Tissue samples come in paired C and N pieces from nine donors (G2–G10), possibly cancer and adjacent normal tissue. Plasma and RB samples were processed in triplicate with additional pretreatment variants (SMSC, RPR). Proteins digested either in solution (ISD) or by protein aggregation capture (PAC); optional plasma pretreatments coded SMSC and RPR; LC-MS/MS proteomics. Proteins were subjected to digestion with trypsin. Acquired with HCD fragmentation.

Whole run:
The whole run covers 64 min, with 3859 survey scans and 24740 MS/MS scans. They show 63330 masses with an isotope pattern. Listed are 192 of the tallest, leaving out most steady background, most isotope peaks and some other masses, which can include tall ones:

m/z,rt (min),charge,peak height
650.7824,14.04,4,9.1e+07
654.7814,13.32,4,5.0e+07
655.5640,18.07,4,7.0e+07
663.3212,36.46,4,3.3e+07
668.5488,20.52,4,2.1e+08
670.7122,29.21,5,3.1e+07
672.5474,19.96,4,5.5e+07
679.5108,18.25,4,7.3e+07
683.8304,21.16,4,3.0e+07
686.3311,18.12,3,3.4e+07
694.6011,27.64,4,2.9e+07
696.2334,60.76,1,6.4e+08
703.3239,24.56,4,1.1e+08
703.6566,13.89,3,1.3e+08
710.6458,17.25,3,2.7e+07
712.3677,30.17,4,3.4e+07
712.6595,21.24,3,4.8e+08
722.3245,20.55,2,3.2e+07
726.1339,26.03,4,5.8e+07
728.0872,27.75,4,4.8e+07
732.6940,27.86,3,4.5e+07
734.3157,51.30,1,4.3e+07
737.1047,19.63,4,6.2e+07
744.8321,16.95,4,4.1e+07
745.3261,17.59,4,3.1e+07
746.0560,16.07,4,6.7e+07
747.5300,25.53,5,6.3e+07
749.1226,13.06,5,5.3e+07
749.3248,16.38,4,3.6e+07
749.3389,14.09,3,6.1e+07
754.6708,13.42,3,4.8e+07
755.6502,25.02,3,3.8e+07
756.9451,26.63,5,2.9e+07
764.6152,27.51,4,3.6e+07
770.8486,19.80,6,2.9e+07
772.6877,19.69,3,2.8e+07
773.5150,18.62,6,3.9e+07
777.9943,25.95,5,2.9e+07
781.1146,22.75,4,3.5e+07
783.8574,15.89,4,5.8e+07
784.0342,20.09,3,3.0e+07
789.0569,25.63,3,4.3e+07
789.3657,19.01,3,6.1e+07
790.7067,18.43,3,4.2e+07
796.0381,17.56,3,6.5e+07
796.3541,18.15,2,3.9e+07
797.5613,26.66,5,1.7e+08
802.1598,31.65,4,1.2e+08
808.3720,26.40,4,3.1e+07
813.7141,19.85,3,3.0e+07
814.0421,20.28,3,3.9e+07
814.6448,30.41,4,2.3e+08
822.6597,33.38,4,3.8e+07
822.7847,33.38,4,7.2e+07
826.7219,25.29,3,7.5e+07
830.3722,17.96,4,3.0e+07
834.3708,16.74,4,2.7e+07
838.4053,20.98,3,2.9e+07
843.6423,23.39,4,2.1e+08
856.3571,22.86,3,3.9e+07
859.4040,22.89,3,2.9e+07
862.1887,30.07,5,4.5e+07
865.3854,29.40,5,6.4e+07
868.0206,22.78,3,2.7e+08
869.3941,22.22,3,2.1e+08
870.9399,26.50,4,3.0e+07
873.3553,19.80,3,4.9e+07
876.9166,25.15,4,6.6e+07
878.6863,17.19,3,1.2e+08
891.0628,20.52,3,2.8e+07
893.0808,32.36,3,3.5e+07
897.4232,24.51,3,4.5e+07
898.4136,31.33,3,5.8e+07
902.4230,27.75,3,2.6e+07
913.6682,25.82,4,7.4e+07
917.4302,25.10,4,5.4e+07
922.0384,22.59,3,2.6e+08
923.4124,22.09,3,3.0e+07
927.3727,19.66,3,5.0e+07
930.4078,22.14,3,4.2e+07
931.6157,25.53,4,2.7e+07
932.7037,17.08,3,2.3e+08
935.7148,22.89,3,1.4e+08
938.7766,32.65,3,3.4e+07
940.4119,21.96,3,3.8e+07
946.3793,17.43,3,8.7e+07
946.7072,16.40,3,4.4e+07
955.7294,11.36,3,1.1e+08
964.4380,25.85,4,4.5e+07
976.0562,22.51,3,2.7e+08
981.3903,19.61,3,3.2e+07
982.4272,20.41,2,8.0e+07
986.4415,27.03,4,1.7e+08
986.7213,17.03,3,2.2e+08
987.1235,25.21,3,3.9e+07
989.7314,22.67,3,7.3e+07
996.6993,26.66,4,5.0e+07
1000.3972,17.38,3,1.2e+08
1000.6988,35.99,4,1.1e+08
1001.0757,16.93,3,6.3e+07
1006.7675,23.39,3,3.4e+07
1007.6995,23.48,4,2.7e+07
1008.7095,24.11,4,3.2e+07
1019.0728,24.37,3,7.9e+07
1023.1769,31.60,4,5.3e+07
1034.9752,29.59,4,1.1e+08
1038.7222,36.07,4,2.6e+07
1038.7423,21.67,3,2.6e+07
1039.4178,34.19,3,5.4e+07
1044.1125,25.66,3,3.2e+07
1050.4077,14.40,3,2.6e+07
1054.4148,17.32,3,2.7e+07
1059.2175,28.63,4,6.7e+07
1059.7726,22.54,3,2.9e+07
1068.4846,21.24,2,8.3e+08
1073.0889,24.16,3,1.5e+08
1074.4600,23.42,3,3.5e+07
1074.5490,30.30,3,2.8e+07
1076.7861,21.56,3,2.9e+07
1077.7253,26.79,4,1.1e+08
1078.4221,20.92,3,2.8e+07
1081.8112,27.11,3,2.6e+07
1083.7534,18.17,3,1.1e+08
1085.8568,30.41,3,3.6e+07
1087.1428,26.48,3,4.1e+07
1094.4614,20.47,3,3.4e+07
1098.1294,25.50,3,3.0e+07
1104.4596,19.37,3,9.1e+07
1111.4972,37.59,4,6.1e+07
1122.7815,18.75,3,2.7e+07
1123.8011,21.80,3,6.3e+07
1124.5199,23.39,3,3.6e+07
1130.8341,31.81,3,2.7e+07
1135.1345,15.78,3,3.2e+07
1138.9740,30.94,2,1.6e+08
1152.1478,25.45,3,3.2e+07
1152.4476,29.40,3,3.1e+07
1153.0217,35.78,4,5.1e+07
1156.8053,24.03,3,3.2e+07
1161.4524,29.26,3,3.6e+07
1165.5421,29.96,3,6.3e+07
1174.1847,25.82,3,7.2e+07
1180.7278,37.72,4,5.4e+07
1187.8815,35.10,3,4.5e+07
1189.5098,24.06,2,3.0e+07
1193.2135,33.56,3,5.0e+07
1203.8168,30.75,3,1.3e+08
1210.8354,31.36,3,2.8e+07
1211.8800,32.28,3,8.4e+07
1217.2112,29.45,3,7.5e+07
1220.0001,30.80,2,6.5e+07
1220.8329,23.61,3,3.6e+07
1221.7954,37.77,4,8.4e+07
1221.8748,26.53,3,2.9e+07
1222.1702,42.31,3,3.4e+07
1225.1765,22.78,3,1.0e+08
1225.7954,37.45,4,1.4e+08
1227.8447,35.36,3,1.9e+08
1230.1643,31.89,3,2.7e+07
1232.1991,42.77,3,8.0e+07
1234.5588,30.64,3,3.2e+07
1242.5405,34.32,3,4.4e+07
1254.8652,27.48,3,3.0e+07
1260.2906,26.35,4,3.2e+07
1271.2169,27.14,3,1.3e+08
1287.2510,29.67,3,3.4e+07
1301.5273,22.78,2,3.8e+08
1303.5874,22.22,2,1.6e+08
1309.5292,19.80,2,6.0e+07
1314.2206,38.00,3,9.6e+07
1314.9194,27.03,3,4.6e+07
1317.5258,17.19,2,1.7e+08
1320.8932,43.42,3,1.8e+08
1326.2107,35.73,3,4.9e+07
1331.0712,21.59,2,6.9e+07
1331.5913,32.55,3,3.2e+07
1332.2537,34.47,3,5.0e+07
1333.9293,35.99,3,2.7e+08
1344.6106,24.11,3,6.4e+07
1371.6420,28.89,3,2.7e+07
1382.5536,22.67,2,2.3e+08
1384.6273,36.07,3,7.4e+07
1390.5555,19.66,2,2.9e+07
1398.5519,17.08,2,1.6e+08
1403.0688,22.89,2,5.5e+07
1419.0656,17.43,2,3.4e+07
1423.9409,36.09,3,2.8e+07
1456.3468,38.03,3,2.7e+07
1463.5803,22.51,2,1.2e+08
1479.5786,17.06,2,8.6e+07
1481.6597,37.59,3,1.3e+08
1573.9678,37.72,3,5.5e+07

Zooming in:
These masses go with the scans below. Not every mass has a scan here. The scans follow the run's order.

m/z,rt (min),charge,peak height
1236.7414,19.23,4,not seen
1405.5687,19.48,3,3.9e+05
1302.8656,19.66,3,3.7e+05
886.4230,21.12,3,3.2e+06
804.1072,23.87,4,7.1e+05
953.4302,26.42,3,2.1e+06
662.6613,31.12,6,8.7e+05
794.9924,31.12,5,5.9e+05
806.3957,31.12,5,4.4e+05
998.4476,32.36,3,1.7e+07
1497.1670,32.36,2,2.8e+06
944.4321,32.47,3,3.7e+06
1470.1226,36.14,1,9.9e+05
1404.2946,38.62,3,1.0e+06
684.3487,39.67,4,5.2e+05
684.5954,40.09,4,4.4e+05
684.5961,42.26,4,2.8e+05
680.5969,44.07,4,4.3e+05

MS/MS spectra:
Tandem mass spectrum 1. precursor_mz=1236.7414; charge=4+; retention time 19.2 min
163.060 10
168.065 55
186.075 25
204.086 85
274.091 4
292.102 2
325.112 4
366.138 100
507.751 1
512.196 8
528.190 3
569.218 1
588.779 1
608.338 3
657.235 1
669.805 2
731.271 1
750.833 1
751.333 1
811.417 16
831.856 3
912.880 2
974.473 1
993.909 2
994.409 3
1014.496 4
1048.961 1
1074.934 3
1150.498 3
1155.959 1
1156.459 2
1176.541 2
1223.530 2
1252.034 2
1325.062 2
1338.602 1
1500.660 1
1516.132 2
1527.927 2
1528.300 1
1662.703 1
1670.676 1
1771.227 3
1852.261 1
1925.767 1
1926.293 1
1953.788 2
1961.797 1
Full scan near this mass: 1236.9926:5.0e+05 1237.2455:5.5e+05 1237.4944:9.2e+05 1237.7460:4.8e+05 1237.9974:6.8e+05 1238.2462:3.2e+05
Identified fragments: no assignments
Shortlist: not identified

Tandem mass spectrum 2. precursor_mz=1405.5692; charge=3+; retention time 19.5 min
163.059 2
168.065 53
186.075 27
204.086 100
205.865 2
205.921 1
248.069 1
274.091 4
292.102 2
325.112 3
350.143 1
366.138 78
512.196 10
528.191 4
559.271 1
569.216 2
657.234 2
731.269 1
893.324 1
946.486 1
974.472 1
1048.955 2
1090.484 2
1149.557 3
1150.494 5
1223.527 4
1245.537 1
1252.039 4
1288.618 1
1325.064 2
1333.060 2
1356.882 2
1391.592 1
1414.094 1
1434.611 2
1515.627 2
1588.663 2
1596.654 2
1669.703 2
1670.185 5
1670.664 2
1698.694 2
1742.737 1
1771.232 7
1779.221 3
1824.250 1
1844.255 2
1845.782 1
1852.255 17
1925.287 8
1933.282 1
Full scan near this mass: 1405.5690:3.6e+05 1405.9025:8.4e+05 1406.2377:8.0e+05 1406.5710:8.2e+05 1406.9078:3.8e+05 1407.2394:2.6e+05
Identified fragments:
* 559.271 = y5
* 974.472 = y8 +VC(+57.02)R
* 1288.618 = y11 +SQV
* 248.069 = b2 +SC(+57.02)
* 168.065 = ox HexNAc-2H2O
* 186.075 = ox HexNAc-H2O
* 204.086 = ox HexNAc
* 366.138 = ox HexHexNAc
* 512.196 = ox HexHexNAcFuc
* 528.191 = ox Hex2HexNAc
* 1048.955 = Y0^2
* 1150.494 = Y1^2
* 1223.527 = Y1+Fuc^2
* 1252.039 = Y2^2
* 1325.064 = Y2+Fuc^2
* 1333.060 = Y3^2
* 1414.094 = Y4^2
Shortlist:
#1 SC(+57.02)VC(+57.02)TNSSQVVC(+57.02)RPEEGK with an N-glycan of about 2118 Da, composition not settled 90%

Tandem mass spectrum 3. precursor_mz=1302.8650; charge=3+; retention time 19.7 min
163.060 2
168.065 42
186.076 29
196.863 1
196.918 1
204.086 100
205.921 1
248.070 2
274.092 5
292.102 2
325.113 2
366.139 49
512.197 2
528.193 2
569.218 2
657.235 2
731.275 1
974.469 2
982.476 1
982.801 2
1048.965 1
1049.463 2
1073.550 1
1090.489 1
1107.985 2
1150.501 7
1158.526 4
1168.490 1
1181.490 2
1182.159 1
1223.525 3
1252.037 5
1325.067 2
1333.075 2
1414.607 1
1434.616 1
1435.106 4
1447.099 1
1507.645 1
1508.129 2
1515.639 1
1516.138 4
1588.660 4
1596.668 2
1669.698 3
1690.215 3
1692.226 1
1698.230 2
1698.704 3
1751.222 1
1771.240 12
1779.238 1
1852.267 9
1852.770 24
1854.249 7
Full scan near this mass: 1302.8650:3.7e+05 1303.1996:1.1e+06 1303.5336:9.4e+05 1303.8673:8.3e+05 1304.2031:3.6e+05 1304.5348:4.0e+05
Identified fragments: no assignments
Shortlist: not identified

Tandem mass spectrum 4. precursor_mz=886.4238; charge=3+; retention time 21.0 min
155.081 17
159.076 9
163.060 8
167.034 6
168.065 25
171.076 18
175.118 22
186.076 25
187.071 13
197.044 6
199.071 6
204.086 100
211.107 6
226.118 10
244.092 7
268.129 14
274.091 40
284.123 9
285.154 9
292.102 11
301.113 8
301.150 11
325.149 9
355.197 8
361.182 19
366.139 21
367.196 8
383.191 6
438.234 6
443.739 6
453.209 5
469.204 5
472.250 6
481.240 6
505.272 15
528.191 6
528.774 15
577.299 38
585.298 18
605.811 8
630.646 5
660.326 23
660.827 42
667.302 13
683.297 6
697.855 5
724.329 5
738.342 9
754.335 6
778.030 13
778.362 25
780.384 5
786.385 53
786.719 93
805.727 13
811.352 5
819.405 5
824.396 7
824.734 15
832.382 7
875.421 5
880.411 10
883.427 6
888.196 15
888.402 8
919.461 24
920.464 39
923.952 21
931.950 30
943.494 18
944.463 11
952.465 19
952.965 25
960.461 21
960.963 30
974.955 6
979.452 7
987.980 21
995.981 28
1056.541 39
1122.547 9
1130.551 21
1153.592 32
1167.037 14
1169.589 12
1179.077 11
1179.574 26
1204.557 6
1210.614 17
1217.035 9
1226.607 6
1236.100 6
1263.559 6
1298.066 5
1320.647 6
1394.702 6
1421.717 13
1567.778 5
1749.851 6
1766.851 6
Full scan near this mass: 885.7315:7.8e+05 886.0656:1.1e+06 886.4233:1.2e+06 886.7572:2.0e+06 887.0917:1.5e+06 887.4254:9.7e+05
Identified fragments:
* 175.118 = y1 +R
* 361.182 = y3 +GE
* 443.739 = y8^2
* 943.494 = y9 +G
* 472.250 = y9^2
* 1056.541 = y10 +P(+15.99)
* 528.774 = y10^2
* 1153.592 = y11 +P
* 577.299 = y11^2
* 1210.614 = y12 +G
* 605.811 = y12^2
* 1394.702 = y14 +P(+15.99)A
* 697.855 = y14^2
* 883.427 = y19^2
* 931.950 = y20^2 +P
* 960.461 = y21^2 +G
* 995.981 = y22^2 +A
* 1130.551 = y25^2 +P(+15.99)GV
* 1179.077 = y26^2 +P
* 1236.100 = y28^2 +GG
* 824.396 = y28^3
* 187.071 = b2 +GE
* 244.092 = b3 +G
* 301.113 = b4 +G
* 667.302 = b8
* 738.342 = b9 +A
* 1263.559 = b16
* 159.076 = a2
* 880.411 = precursor-18^3
* 226.118 = internal AGP
* 268.129 = internal GPP(+15.99)
* 284.123 = internal P(+15.99)GP(+15.99)
* 285.154 = internal QGV
* 325.149 = internal GGPP(+15.99)
* 367.196 = internal PP(+15.99)GV
* 438.234 = internal PP(+15.99)GVA
* 469.204 = internal P(+15.99)GP(+15.99)QG
* 824.734 = y28^3 isotope
* 960.963 = y21^2 isotope
* 1179.574 = y26^2 isotope
Shortlist:
#1 GEGGPP(+15.99)GVAGPP(+15.99)GGSGP(+15.99)AGPP(+15.99)GP(+15.99)QGVKGER 45%
#2 GEGGP(+15.99)P(+15.99)GVAGPPGGSGP(+15.99)AGPP(+15.99)GP(+15.99)QGVKGER 20%
#3 GEGGPP(+15.99)GVAGP(+15.99)PGGSGP(+15.99)AGPP(+15.99)GP(+15.99)QGVKGER 5%
#4 something else 30%
The peaks do not settle the modification site.

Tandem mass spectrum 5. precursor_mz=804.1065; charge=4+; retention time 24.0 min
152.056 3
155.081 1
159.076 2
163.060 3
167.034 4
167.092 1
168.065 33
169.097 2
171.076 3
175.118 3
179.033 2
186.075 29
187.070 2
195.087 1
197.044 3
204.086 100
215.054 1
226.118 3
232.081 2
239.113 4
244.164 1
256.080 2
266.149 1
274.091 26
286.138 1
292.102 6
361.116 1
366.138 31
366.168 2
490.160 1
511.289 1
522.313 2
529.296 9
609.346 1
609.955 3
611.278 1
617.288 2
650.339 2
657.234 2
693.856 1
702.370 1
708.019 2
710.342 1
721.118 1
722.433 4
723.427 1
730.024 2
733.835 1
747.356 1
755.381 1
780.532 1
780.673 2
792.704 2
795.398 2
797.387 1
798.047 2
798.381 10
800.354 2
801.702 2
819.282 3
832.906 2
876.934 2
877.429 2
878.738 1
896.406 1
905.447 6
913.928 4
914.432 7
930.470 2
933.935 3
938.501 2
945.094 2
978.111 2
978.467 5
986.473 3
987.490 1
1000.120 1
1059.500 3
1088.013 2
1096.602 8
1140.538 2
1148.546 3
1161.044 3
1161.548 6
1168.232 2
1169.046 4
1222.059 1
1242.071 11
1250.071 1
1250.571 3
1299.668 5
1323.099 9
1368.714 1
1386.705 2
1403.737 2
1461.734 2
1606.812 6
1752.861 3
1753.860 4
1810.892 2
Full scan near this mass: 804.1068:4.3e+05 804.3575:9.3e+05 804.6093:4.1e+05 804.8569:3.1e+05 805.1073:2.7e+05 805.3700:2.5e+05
Identified fragments:
* 175.118 = y1 +R
* 522.313 = y4 +PHL
* 609.346 = y5 +S
* 722.433 = y6 +L
* 938.501 = y8 +TD
* 239.113 = b2 +TH
* 795.398 = b7
* 168.065 = ox HexNAc-2H2O
* 186.075 = ox HexNAc-H2O
* 204.086 = ox HexNAc
* 366.138 = ox HexHexNAc
* 702.370 = Y0^2
* 876.934 = Y1+Fuc^2
* 905.447 = Y2^2
* 986.473 = Y3^2
* 1403.737 = Y0
* 1606.812 = Y1
* 1752.861 = Y1+Fuc
* 877.429 = Y1+Fuc^2 isotope
* 1753.860 = Y1+Fuc isotope
Shortlist:
#1 THNLTDLSPHLR, glycosylated (about 1810 Da of glycan, composition uncertain) 90%

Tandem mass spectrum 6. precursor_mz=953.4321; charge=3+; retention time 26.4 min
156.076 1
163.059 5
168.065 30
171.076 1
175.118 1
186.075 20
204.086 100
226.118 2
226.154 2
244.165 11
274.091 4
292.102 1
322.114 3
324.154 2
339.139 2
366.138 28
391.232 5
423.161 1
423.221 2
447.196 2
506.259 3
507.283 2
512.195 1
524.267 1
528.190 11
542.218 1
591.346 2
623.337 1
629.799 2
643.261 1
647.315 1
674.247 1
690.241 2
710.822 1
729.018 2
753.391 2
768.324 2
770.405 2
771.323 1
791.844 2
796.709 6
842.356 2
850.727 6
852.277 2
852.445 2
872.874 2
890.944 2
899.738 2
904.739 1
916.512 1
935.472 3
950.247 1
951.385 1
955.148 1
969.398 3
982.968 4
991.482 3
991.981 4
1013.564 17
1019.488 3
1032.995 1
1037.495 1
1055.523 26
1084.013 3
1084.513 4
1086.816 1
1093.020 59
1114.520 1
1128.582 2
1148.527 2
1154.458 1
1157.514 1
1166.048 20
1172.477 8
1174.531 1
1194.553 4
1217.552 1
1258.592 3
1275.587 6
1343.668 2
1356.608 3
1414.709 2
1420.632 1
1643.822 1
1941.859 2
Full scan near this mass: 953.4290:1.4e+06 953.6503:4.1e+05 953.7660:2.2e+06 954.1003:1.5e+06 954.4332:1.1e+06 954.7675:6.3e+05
Identified fragments:
* 244.165 = y2 +PK
* 391.232 = y3 +F
* 591.346 = y5 +TV
* 916.512 = y8 +PEV
* 1013.564 = y9 +P
* 507.283 = y9^2
* 1128.582 = y10 +D
* 1343.668 = y12 +TN
* 1414.709 = y13 +A
* 1643.822 = y15 +TQ
* 890.944 = y16^2 +H
* 339.139 = b3 +SNH
* 969.398 = b9
* 226.154 = y2-18
* 322.114 = b3-17
* 423.161 = b4-17
* 951.385 = b9-18
* 168.065 = ox HexNAc-2H2O
* 186.075 = ox HexNAc-H2O
* 204.086 = ox HexNAc
* 366.138 = ox HexHexNAc
* 512.195 = ox HexHexNAcFuc
* 528.190 = ox Hex2HexNAc
* 729.018 = Y1^3
* 796.709 = Y2^3
* 850.727 = Y3^3
* 904.739 = Y4^3
* 991.482 = Y0^2
* 1093.020 = Y1^2
* 1166.048 = Y1+Fuc^2
* 1194.553 = Y2^2
* 1275.587 = Y3^2
* 1356.608 = Y4^2
* 324.154 = internal PPE
* 423.221 = internal PPEV
* 524.267 = internal PPEVT
* 623.337 = internal PPEVTV
* 991.981 = Y0^2 isotope
Shortlist:
#1 SNHTQATNDPPEVTVFPK carrying about 876 Da of N-glycan of unsettled composition 90%

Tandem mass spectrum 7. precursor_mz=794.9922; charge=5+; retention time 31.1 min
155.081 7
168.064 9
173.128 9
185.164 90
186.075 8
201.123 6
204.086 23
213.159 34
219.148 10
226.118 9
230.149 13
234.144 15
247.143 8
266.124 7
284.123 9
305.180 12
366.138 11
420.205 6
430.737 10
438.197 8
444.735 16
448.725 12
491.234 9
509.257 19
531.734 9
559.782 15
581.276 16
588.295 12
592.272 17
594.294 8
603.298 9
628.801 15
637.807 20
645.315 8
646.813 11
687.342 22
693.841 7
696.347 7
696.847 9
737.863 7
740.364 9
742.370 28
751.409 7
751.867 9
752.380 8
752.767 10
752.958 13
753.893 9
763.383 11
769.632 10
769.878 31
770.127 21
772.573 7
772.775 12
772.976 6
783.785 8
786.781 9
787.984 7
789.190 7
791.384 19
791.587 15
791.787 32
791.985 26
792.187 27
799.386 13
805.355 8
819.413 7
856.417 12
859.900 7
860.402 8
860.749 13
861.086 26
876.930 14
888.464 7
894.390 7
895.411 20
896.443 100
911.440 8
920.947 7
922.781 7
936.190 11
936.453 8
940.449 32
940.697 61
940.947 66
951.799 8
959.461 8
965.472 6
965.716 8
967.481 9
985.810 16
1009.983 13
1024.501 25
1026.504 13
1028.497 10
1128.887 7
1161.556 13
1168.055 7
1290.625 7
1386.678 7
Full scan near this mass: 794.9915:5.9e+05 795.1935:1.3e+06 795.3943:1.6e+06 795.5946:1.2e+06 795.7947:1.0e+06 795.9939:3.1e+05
Identified fragments:
* 234.144 = y2 +SK
* 305.180 = y3 +A
* 420.205 = y4 +D
* 588.295 = y6 +PA
* 645.315 = y7 +G
* 742.370 = y8 +P
* 799.386 = y9 +G
* 896.443 = y10 +P
* 448.725 = y10^2
* 967.481 = y11 +A
* 1024.501 = y12 +G
* 1161.556 = y13 +H
* 581.276 = y13^2
* 1386.678 = y15 +PQ
* 693.841 = y15^2
* 859.900 = y18^2 +TC(+57.02)A
* 895.411 = y19^2 +A
* 959.461 = y20^2 +K
* 1009.983 = y21^2 +T
* 740.364 = y23^3 +SL
* 1290.625 = y26^2 +FVD
* 860.749 = y26^3
* 922.781 = y28^3 +SV
* 951.799 = y29^3 +S
* 1028.497 = y31^3 +ET
* 213.159 = b2 +LV
* 751.409 = b7
* 888.464 = b8 +H
* 444.735 = b8^2
* 509.257 = b9^2 +E
* 559.782 = b10^2 +T
* 603.298 = b11^2 +S
* 646.813 = b12^2 +S
* 696.347 = b13^2 +V
* 769.878 = b14^2 +F
* 819.413 = b15^2 +V
* 876.930 = b16^2 +D
* 594.294 = b11-18^2
* 637.807 = b12-18^2
* 687.342 = b13-18^2
* 911.440 = b17-18^2
* 185.164 = a2
* 791.384 = precursor-18^5
* 791.587 = precursor-17^5
* 155.081 = internal PG
* 173.128 = internal SL-28
* 201.123 = internal SL
* 219.148 = internal VF-28
* 226.118 = internal PQ
* 230.149 = internal TK
* 247.143 = internal VF
* 266.124 = internal QH
* 284.123 = internal PAD
* 438.197 = internal PGPAD
* 491.234 = internal PQHGA
* 696.847 = b13^2 isotope
* 791.787 = precursor-17^5 isotope
* 791.985 = precursor-17^5 2nd isotope
* 792.187 = precursor-17^5 3rd isotope
* 860.402 = y18^2 isotope
* 861.086 = y26^3 isotope
Shortlist:
#1 LVSNHSLHETSSVFVDSLTKATC(+57.02)APQHGAPGPGPADASK 99%

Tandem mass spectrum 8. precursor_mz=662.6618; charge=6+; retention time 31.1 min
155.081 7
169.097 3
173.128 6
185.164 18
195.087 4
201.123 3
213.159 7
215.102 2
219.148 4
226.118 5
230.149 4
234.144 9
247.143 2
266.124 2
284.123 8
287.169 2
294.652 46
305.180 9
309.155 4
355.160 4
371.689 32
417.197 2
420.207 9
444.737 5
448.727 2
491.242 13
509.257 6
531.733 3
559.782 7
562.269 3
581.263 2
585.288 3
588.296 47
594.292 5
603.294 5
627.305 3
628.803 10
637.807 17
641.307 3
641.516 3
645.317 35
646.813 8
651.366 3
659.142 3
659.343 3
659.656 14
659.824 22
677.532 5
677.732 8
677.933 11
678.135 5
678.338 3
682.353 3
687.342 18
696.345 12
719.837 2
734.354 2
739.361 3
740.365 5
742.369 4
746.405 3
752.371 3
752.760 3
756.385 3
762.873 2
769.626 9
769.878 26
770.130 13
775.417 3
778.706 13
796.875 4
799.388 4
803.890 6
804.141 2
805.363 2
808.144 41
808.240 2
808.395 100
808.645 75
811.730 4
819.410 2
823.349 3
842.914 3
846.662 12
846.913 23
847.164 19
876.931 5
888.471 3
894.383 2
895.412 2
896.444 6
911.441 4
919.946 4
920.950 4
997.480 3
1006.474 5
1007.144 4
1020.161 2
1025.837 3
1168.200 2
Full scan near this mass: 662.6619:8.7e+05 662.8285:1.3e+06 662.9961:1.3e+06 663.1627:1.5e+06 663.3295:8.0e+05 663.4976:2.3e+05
Same neutral mass as scan 7, at another charge and at about the same time. Recurring here: scan 7's y6, y7, y8, y9, y10, y10^2, y19^2 and y23^3.
Identified fragments:
* 234.144 = y2 +SK
* 305.180 = y3 +A
* 420.207 = y4 +D
* 491.242 = y5 +A
* 588.296 = y6 +P
* 294.652 = y6^2
* 645.317 = y7 +G
* 742.369 = y8 +P
* 371.689 = y8^2
* 799.388 = y9 +G
* 896.444 = y10 +P
* 448.727 = y10^2
* 895.412 = y19^2
* 740.365 = y23^3
* 778.706 = y24^3 +D
* 811.730 = y25^3 +V
* 213.159 = b2 +LV
* 888.471 = b8
* 444.737 = b8^2
* 509.257 = b9^2 +E
* 559.782 = b10^2 +T
* 603.294 = b11^2 +S
* 646.813 = b12^2 +S
* 696.345 = b13^2 +V
* 769.878 = b14^2 +F
* 819.410 = b15^2 +V
* 876.931 = b16^2 +D
* 1025.837 = b29^3
* 287.169 = y3-18
* 627.305 = y7-18
* 594.292 = b11-18^2
* 637.807 = b12-18^2
* 687.342 = b13-18^2
* 911.441 = b17-18^2
* 185.164 = a2
* 659.656 = precursor-18^6
* 659.824 = precursor-17^6
* 155.081 = internal PG
* 169.097 = internal AP
* 173.128 = internal SL-28
* 195.087 = internal HG
* 201.123 = internal SL
* 215.102 = internal VD
* 219.148 = internal VF-28
* 226.118 = internal PQ
* 230.149 = internal TK
* 247.143 = internal VF
* 266.124 = internal QH
* 284.123 = internal PAD
* 309.155 = internal PGPG
* 355.160 = internal PADA
* 417.197 = internal DSLT
Shortlist:
#1 LVSNHSLHETSSVFVDSLTKATC(+57.02)APQHGAPGPGPADASK 99%

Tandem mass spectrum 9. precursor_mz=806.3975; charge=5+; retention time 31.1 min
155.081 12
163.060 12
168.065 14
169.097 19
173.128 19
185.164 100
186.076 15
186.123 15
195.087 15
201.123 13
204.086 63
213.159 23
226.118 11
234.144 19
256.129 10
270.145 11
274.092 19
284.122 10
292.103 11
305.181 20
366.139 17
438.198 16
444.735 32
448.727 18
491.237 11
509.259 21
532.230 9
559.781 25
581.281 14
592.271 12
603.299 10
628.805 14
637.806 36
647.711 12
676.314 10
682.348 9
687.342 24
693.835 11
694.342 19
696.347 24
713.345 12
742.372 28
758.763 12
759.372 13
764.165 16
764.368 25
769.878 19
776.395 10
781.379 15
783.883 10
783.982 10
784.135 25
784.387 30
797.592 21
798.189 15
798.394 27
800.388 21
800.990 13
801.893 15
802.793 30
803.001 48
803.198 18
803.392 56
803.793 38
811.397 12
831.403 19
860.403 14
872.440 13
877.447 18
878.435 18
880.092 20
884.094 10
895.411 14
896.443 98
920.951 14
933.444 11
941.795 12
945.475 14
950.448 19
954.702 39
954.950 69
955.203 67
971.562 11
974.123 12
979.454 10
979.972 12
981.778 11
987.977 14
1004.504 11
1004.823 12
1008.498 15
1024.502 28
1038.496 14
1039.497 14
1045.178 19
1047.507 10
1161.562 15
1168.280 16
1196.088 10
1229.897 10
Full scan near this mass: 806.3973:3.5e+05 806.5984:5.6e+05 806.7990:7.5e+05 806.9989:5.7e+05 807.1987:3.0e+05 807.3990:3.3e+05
Compared with scan 8, the neutral mass is about 57.02 Da heavier. Recurring here: scan 8's b14^2, y2, y3, y5, y8, y10, y10^2 and y19^2. Moved by the same mass, divided by the ion's charge: that scan's y23^3 to 759.372.
Identified fragments:
* 234.144 = y2 +SK
* 305.181 = y3 +A
* 491.237 = y5 +AD
* 742.372 = y8 +PGP
* 896.443 = y10 +PG
* 448.727 = y10^2
* 1024.502 = y12 +GA
* 1161.562 = y13 +H
* 581.281 = y13^2
* 693.835 = y15^2 +PQ
* 895.411 = y19^2
* 987.977 = y20^2 +K(+57.02)
* 1038.496 = y21^2 +T
* 759.372 = y23^3 +SL
* 941.795 = y28^3
* 1047.507 = y31^3 +ETS
* 213.159 = b2 +LV
* 444.735 = b8^2
* 509.259 = b9^2 +E
* 559.781 = b10^2 +T
* 603.299 = b11^2 +S
* 696.347 = b13^2 +SV
* 769.878 = b14^2 +F
* 781.379 = y9-18
* 878.435 = y10-18
* 950.448 = y11-17
* 979.454 = y20-17^2
* 637.806 = b12-18^2
* 687.342 = b13-18^2
* 185.164 = a2
* 802.793 = precursor-18^5
* 803.001 = precursor-17^5
* 155.081 = internal PG
* 169.097 = internal AP
* 173.128 = internal SL-28
* 195.087 = internal HG
* 201.123 = internal SL
* 226.118 = internal PQ
* 284.122 = internal PAD
* 438.198 = internal PGPAD
* 803.198 = precursor-17^5 isotope
* 803.392 = precursor-17^5 2nd isotope
Shortlist:
#1 LVSNHSLHETSSVFVDSLTK(+57.02)ATC(+57.02)APQHGAPGPGPADASK 85%
#2 something else 15%

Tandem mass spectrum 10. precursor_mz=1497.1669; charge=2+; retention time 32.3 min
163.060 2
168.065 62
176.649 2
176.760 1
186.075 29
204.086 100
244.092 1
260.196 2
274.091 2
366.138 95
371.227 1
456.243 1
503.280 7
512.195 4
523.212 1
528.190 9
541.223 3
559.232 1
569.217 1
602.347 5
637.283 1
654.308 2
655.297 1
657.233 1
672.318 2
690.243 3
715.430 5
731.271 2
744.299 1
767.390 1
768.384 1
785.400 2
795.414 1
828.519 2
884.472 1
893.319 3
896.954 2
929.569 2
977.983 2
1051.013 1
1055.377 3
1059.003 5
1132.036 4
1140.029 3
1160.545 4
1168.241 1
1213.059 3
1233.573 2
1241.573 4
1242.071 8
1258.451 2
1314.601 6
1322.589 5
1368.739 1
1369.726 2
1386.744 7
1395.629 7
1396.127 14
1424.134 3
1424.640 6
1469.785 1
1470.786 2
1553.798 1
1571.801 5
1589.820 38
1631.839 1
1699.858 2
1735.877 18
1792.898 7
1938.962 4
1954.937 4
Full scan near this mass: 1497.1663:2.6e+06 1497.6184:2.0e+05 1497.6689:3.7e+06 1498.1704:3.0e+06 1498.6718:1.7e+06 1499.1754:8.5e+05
Identified fragments:
* 260.196 = y2 +LK
* 503.280 = y4 +NE
* 602.347 = y5 +V
* 715.430 = y6 +L
* 828.519 = y7 +L
* 929.569 = y8 +T
* 559.232 = b5
* 672.318 = b6 +L
* 785.400 = b7 +L
* 884.472 = b8 +V
* 371.227 = y3-18
* 541.223 = b5-18
* 654.308 = b6-18
* 655.297 = b6-17
* 767.390 = b7-18
* 768.384 = b7-17
* 168.065 = ox HexNAc-2H2O
* 186.075 = ox HexNAc-H2O
* 204.086 = ox HexNAc
* 366.138 = ox HexHexNAc
* 512.195 = ox HexHexNAcFuc
* 528.190 = ox Hex2HexNAc
* 795.414 = Y1^2
* 896.954 = Y2^2
* 977.983 = Y3^2
* 1059.003 = Y4^2
* 1140.029 = Y5^2
* 1386.744 = Y0
* 1589.820 = Y1
* 1735.877 = Y1+Fuc
* 1792.898 = Y2
* 1938.962 = Y2+Fuc
* 1954.937 = Y3
* 244.092 = internal NE
* 456.243 = internal LVNE
Shortlist:
#1 EVN(+1606.59)DTLLVNELK 90%

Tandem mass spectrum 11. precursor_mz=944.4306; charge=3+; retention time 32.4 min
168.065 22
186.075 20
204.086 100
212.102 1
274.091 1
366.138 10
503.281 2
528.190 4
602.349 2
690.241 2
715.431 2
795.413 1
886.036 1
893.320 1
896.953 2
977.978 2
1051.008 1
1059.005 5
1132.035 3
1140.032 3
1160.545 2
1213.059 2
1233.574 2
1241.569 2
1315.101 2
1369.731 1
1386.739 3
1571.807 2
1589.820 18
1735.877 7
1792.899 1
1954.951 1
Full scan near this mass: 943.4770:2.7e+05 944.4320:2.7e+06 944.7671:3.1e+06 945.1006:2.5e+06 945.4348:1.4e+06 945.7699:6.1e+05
Identified fragments:
* 503.281 = y4
* 602.349 = y5 +V
* 715.431 = y6 +L
* 168.065 = ox HexNAc-2H2O
* 186.075 = ox HexNAc-H2O
* 204.086 = ox HexNAc
* 366.138 = ox HexHexNAc
* 528.190 = ox Hex2HexNAc
* 795.413 = Y1^2
* 896.953 = Y2^2
* 977.978 = Y3^2
* 1059.005 = Y4^2
* 1140.032 = Y5^2
* 1386.739 = Y0
* 1589.820 = Y1
* 1735.877 = Y1+Fuc
* 1792.899 = Y2
* 1954.951 = Y3
Shortlist:
#1 EVN(+1444.53)DTLLVNELK 90%

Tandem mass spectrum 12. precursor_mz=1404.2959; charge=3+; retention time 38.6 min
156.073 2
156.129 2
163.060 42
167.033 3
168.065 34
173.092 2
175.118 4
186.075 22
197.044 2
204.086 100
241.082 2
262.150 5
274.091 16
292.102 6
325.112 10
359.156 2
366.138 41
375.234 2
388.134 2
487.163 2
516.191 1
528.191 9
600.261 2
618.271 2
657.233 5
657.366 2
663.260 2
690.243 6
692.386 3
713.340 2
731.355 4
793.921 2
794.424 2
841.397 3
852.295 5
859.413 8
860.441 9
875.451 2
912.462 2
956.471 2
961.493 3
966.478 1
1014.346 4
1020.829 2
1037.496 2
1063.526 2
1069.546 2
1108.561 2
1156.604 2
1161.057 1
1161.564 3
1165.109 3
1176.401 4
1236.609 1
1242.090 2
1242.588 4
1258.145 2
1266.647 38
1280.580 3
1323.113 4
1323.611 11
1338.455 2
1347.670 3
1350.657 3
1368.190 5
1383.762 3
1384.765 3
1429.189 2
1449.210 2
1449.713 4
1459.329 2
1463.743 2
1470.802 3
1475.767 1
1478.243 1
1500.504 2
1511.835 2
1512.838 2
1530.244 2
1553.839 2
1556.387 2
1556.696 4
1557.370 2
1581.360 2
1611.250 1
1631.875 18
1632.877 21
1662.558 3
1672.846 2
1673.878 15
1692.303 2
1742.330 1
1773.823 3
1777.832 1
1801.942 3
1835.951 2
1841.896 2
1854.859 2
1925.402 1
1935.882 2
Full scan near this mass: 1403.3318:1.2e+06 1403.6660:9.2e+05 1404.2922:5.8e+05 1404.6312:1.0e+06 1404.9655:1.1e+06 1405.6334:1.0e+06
Identified fragments:
* 175.118 = y1 +R
* 262.150 = y2 +S
* 375.234 = y3 +I
* 657.366 = y6 +PAN
* 1470.802 = y13
* 173.092 = b2 +TA
* 359.156 = b4 +AD
* 618.271 = b7 +TTG
* 731.355 = b8 +L
* 859.413 = b9 +Q
* 956.471 = b10 +P
* 1069.546 = b11 +I
* 1672.846 = b16
* 600.261 = b7-18
* 713.340 = b8-18
* 841.397 = b9-18
* 168.065 = ox HexNAc-2H2O
* 186.075 = ox HexNAc-H2O
* 204.086 = ox HexNAc
* 274.091 = ox NeuAc-H2O
* 292.102 = ox NeuAc
* 366.138 = ox HexHexNAc
* 528.191 = ox Hex2HexNAc
* 657.233 = ox HexHexNAcNeuAc
* 912.462 = Y2^3
* 966.478 = Y3^3
* 1165.109 = Y0^2
* 1266.647 = Y1^2
* 1368.190 = Y2^2
* 1449.210 = Y3^2
* 1530.244 = Y4^2
* 1449.713 = Y3^2 isotope
Shortlist:
#1 TAADTTGLQPILNQFTPANISR plus an N-glycan near 1882 Da; its composition is open 90%

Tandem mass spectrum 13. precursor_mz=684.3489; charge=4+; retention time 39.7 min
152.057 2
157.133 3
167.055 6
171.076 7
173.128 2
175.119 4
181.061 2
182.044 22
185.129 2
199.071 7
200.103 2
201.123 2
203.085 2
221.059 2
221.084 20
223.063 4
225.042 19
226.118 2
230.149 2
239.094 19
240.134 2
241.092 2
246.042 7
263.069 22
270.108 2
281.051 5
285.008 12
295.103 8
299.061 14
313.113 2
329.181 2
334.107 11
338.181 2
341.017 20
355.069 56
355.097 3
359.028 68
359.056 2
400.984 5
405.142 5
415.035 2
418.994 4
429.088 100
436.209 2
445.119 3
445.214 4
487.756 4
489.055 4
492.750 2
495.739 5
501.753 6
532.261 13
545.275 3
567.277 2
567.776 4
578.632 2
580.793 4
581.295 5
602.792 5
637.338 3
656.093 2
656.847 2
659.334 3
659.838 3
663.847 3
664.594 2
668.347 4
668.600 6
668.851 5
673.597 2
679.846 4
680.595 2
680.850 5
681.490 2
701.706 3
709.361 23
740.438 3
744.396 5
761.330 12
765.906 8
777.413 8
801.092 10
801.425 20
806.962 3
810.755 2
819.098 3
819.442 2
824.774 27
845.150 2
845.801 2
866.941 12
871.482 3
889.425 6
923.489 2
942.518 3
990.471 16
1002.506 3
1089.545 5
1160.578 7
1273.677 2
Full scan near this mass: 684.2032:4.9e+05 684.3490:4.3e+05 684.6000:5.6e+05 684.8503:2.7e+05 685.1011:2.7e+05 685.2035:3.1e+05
Identified fragments:
* 175.119 = y1 +R
* 338.181 = y2 +Y
* 532.261 = y4 +GH
* 761.330 = y6 +ND
* 990.471 = y8 +TK
* 495.739 = y8^2
* 1089.545 = y9 +V
* 545.275 = y9^2
* 1160.578 = y10 +A
* 580.793 = y10^2
* 1273.677 = y11 +L
* 637.338 = y11^2
* 680.850 = y12^2 +S
* 709.361 = y13^2 +G
* 765.906 = y14^2 +L
* 801.425 = y15^2 +A
* 866.941 = y16^2 +M
* 701.706 = y19^3 +RTL
* 744.396 = y20^3 +Q
* 777.413 = y21^3 +V
* 801.092 = y22^3 +A
* 824.774 = y23^3 +A
* 263.069 = b2 +DM(+15.99)
* 334.107 = b3 +A
* 405.142 = b4 +A
* 889.425 = b8
* 445.214 = b8^2
* 1002.506 = b9 +L
* 501.753 = b9^2
* 567.277 = b10^2 +M
* 602.792 = b11^2 +A
* 659.334 = b12^2 +L
* 923.489 = b18^2
* 199.071 = b2-64
* 270.108 = b3-64
* 436.209 = b8-18^2
* 492.750 = b9-18^2
* 668.347 = precursor-64^4
* 679.846 = precursor-18^4
* 329.181 = internal ALGS
* 581.295 = y10^2 isotope
* 659.838 = b12^2 isotope
* 668.600 = precursor-64^4 isotope
* 668.851 = precursor-64^4 2nd isotope
Shortlist:
#1 DM(+15.99)AAVQRTLMALGSLAVTKNDGHYR 99%

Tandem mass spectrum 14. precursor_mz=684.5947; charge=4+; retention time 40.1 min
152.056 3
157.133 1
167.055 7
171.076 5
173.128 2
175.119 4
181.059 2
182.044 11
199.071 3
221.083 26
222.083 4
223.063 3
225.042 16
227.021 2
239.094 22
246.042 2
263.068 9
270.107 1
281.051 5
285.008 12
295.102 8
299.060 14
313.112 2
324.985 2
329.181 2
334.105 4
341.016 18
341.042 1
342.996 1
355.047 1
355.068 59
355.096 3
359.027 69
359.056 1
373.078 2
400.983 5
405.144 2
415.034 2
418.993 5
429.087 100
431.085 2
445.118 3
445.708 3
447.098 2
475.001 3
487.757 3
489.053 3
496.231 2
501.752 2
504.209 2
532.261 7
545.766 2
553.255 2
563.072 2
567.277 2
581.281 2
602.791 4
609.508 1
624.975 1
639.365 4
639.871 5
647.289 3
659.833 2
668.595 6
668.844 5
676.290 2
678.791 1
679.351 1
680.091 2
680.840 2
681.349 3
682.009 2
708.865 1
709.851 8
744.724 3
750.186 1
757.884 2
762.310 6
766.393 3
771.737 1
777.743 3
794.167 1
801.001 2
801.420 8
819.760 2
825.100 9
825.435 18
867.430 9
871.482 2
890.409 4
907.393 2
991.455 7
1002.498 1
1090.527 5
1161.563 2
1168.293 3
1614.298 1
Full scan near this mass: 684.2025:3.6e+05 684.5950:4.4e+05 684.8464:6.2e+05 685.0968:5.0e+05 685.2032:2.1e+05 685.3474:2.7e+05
Against scan 13, the neutral mass is about 0.98 Da heavier. Shared peaks include scan 13's b3, b4, b9, b9^2, b10^2, b11^2, y1 and y4. Moved by the same mass, divided by the ion's charge: scan 13's y6 to 762.310, y8 to 991.455, y8^2 to 496.231, y9 to 1090.527, y9^2 to 545.766.
Identified fragments:
* 175.119 = y1 +R
* 532.261 = y4 +GHY
* 647.289 = y5 +D
* 762.310 = y6 +N(+0.98)
* 890.409 = y7 +K
* 445.708 = y7^2
* 991.455 = y8 +T
* 496.231 = y8^2
* 1090.527 = y9 +V
* 545.766 = y9^2
* 1161.563 = y10 +A
* 581.281 = y10^2
* 681.349 = y12^2 +SL
* 709.851 = y13^2 +G
* 766.393 = y14^2 +L
* 867.430 = y16^2 +MA
* 744.724 = y20^3
* 777.743 = y21^3 +V
* 801.420 = y22^3 +A
* 825.100 = y23^3 +A
* 263.068 = b2 +DM(+15.99)
* 334.105 = b3 +A
* 405.144 = b4 +A
* 504.209 = b5 +V
* 1002.498 = b9
* 501.752 = b9^2
* 567.277 = b10^2 +M
* 602.791 = b11^2 +A
* 757.884 = y14-17^2
* 199.071 = b2-64
* 270.107 = b3-64
* 668.595 = precursor-64^4
* 680.091 = precursor-18^4
* 668.844 = precursor-64^4 isotope
* 825.435 = y23^3 isotope
Shortlist:
#1 DM(+15.99)AAVQRTLMALGSLAVTKN(+0.98)DGHYR 99%

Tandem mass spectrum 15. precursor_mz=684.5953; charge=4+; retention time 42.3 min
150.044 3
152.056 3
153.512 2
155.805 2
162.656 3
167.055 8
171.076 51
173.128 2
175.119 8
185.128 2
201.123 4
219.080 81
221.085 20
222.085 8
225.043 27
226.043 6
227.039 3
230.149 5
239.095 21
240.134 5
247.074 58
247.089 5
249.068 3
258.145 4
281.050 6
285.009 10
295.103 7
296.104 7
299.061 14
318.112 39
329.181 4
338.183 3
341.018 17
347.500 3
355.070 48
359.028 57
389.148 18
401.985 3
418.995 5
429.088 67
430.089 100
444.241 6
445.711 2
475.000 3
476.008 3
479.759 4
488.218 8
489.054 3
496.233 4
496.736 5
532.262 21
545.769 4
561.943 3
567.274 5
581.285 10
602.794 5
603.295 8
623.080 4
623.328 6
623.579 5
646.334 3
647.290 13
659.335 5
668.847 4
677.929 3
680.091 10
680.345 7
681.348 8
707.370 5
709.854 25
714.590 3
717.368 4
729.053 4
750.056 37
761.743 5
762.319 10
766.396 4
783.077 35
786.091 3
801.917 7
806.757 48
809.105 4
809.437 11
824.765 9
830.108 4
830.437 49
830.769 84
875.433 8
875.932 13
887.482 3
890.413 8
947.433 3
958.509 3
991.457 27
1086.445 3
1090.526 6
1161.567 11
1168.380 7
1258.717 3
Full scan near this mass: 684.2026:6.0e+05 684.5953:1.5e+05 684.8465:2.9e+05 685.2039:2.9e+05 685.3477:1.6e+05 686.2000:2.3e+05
The same precursor as scan 14, but 2 min later. A modification may sit on another residue here, which would move the fragments between the two sites. The peaks in common include scan 14's y8^2, y9, y9^2, y10, y10^2, y12^2, y13^2 and y14^2.
Identified fragments:
* 175.119 = y1 +R
* 338.183 = y2 +Y
* 532.262 = y4 +GH
* 647.290 = y5 +D
* 762.319 = y6 +N(+0.98)
* 890.413 = y7 +K
* 445.711 = y7^2
* 991.457 = y8 +T
* 496.233 = y8^2
* 1090.526 = y9 +V
* 545.769 = y9^2
* 1161.567 = y10 +A
* 581.285 = y10^2
* 681.348 = y12^2 +SL
* 709.854 = y13^2 +G
* 766.396 = y14^2 +L
* 801.917 = y15^2 +A
* 875.433 = y16^2 +M(+15.99)
* 707.370 = y19^3 +RTL
* 750.056 = y20^3 +Q
* 783.077 = y21^3 +V
* 806.757 = y22^3 +A
* 830.437 = y23^3 +A
* 623.080 = y23^4
* 247.074 = b2 +DM
* 318.112 = b3 +A
* 389.148 = b4 +A
* 488.218 = b5 +V
* 567.274 = b10^2
* 602.794 = b11^2 +A
* 659.335 = b12^2 +L
* 219.080 = a2
* 680.091 = precursor-18^4
* 680.345 = precursor-17^4
* 173.128 = internal SL-28
* 185.128 = internal AL
* 201.123 = internal SL
* 230.149 = internal TK
* 240.134 = internal LGS-18
* 258.145 = internal LGS
* 329.181 = internal ALGS
* 623.328 = y23^4 isotope
* 623.579 = y23^4 2nd isotope
* 830.769 = y23^3 isotope
* 875.932 = y16^2 isotope
Shortlist:
#1 DMAAVQRTLM(+15.99)ALGSLAVTKN(+0.98)DGHYR 99%

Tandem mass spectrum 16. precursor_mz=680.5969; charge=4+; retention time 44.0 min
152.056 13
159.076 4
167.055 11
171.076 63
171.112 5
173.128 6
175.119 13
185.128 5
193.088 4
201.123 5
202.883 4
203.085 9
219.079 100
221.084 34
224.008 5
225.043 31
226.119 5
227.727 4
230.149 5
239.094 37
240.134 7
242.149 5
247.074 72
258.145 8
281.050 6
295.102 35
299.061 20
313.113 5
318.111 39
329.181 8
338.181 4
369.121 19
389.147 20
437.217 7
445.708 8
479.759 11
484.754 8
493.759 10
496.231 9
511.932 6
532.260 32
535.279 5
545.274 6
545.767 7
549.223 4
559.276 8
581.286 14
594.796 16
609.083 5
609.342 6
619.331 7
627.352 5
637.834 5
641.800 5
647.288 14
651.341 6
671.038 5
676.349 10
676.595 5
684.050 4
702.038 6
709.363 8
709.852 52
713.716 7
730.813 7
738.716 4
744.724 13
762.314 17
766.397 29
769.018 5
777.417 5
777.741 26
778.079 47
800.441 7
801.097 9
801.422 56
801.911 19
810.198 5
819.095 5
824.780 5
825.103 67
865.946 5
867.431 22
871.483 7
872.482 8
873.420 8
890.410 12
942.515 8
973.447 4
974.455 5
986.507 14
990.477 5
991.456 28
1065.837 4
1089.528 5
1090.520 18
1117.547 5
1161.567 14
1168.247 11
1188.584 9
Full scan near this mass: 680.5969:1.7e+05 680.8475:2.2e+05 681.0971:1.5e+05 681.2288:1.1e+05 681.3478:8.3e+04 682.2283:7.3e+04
Compared with scan 14, the neutral mass is about 15.99 Da lighter. The peaks in common include scan 14's y10^2, y13^2, y14^2, y16^2, y20^3, y21^3, y22^3 and y23^3. Shifted by that mass, divided by the ion's charge: that scan's b2 to 247.074, b3 to 318.111, b4 to 389.147, b9 to 986.507, b9^2 to 493.759.
Identified fragments:
* 175.119 = y1 +R
* 338.181 = y2 +Y
* 532.260 = y4 +GH
* 647.288 = y5 +D
* 762.314 = y6 +N(+0.98)
* 890.410 = y7 +K
* 445.708 = y7^2
* 991.456 = y8 +T
* 496.231 = y8^2
* 1090.520 = y9 +V
* 545.767 = y9^2
* 1161.567 = y10 +A
* 581.286 = y10^2
* 637.834 = y11^2 +L
* 709.852 = y13^2 +GS
* 766.397 = y14^2 +L
* 801.911 = y15^2 +A
* 867.431 = y16^2 +M
* 702.038 = y19^3 +RTL
* 744.724 = y20^3 +Q
* 777.741 = y21^3 +V
* 801.422 = y22^3 +A
* 825.103 = y23^3 +A
* 247.074 = b2 +DM
* 318.111 = b3 +A
* 389.147 = b4 +A
* 873.420 = b8
* 437.217 = b8^2
* 986.507 = b9 +L
* 493.759 = b9^2
* 1117.547 = b10 +M
* 559.276 = b10^2
* 1188.584 = b11 +A
* 594.796 = b11^2
* 651.341 = b12^2 +L
* 973.447 = y8-18
* 484.754 = b9-18^2
* 219.079 = a2
* 171.112 = internal AV
* 173.128 = internal SL-28
* 185.128 = internal AL
* 201.123 = internal SL
* 203.085 = internal MA
* 230.149 = internal TK
* 240.134 = internal LGS-18
* 242.149 = internal AAV
* 258.145 = internal LGS
* 329.181 = internal ALGS
* 778.079 = y21^3 isotope
* 974.455 = y8-18 isotope
Shortlist:
#1 DMAAVQRTLMALGSLAVTKN(+0.98)DGHYR 99%

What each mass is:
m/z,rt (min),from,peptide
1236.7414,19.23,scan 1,unknown
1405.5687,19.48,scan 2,SC(+57.02)VC(+57.02)TNSSQVVC(+57.02)RPEEGK plus an N-glycan near 2118 Da; its composition is open
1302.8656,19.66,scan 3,unknown
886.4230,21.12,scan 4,GEGGPP(+15.99)GVAGPP(+15.99)GGSGP(+15.99)AGPP(+15.99)GP(+15.99)QGVKGER (only a guess)
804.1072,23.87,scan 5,"THNLTDLSPHLR with an N-glycan of about 1810 Da, composition not settled"
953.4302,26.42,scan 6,SNHTQATNDPPEVTVFPK plus an N-glycan near 876 Da; its composition is open
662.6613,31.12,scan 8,LVSNHSLHETSSVFVDSLTKATC(+57.02)APQHGAPGPGPADASK
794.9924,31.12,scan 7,LVSNHSLHETSSVFVDSLTKATC(+57.02)APQHGAPGPGPADASK
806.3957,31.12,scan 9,LVSNHSLHETSSVFVDSLTK(+57.02)ATC(+57.02)APQHGAPGPGPADASK
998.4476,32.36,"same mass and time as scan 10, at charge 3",EVN(+1606.59)DTLLVNELK
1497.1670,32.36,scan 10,EVN(+1606.59)DTLLVNELK
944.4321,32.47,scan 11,EVN(+1444.53)DTLLVNELK
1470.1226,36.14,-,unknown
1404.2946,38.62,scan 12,"TAADTTGLQPILNQFTPANISR, glycosylated (about 1882 Da of glycan, composition uncertain)"
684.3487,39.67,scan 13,DM(+15.99)AAVQRTLMALGSLAVTKNDGHYR
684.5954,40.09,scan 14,DM(+15.99)AAVQRTLMALGSLAVTKN(+0.98)DGHYR
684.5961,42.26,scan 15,DMAAVQRTLM(+15.99)ALGSLAVTKN(+0.98)DGHYR
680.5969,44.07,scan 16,DMAAVQRTLMALGSLAVTKN(+0.98)DGHYR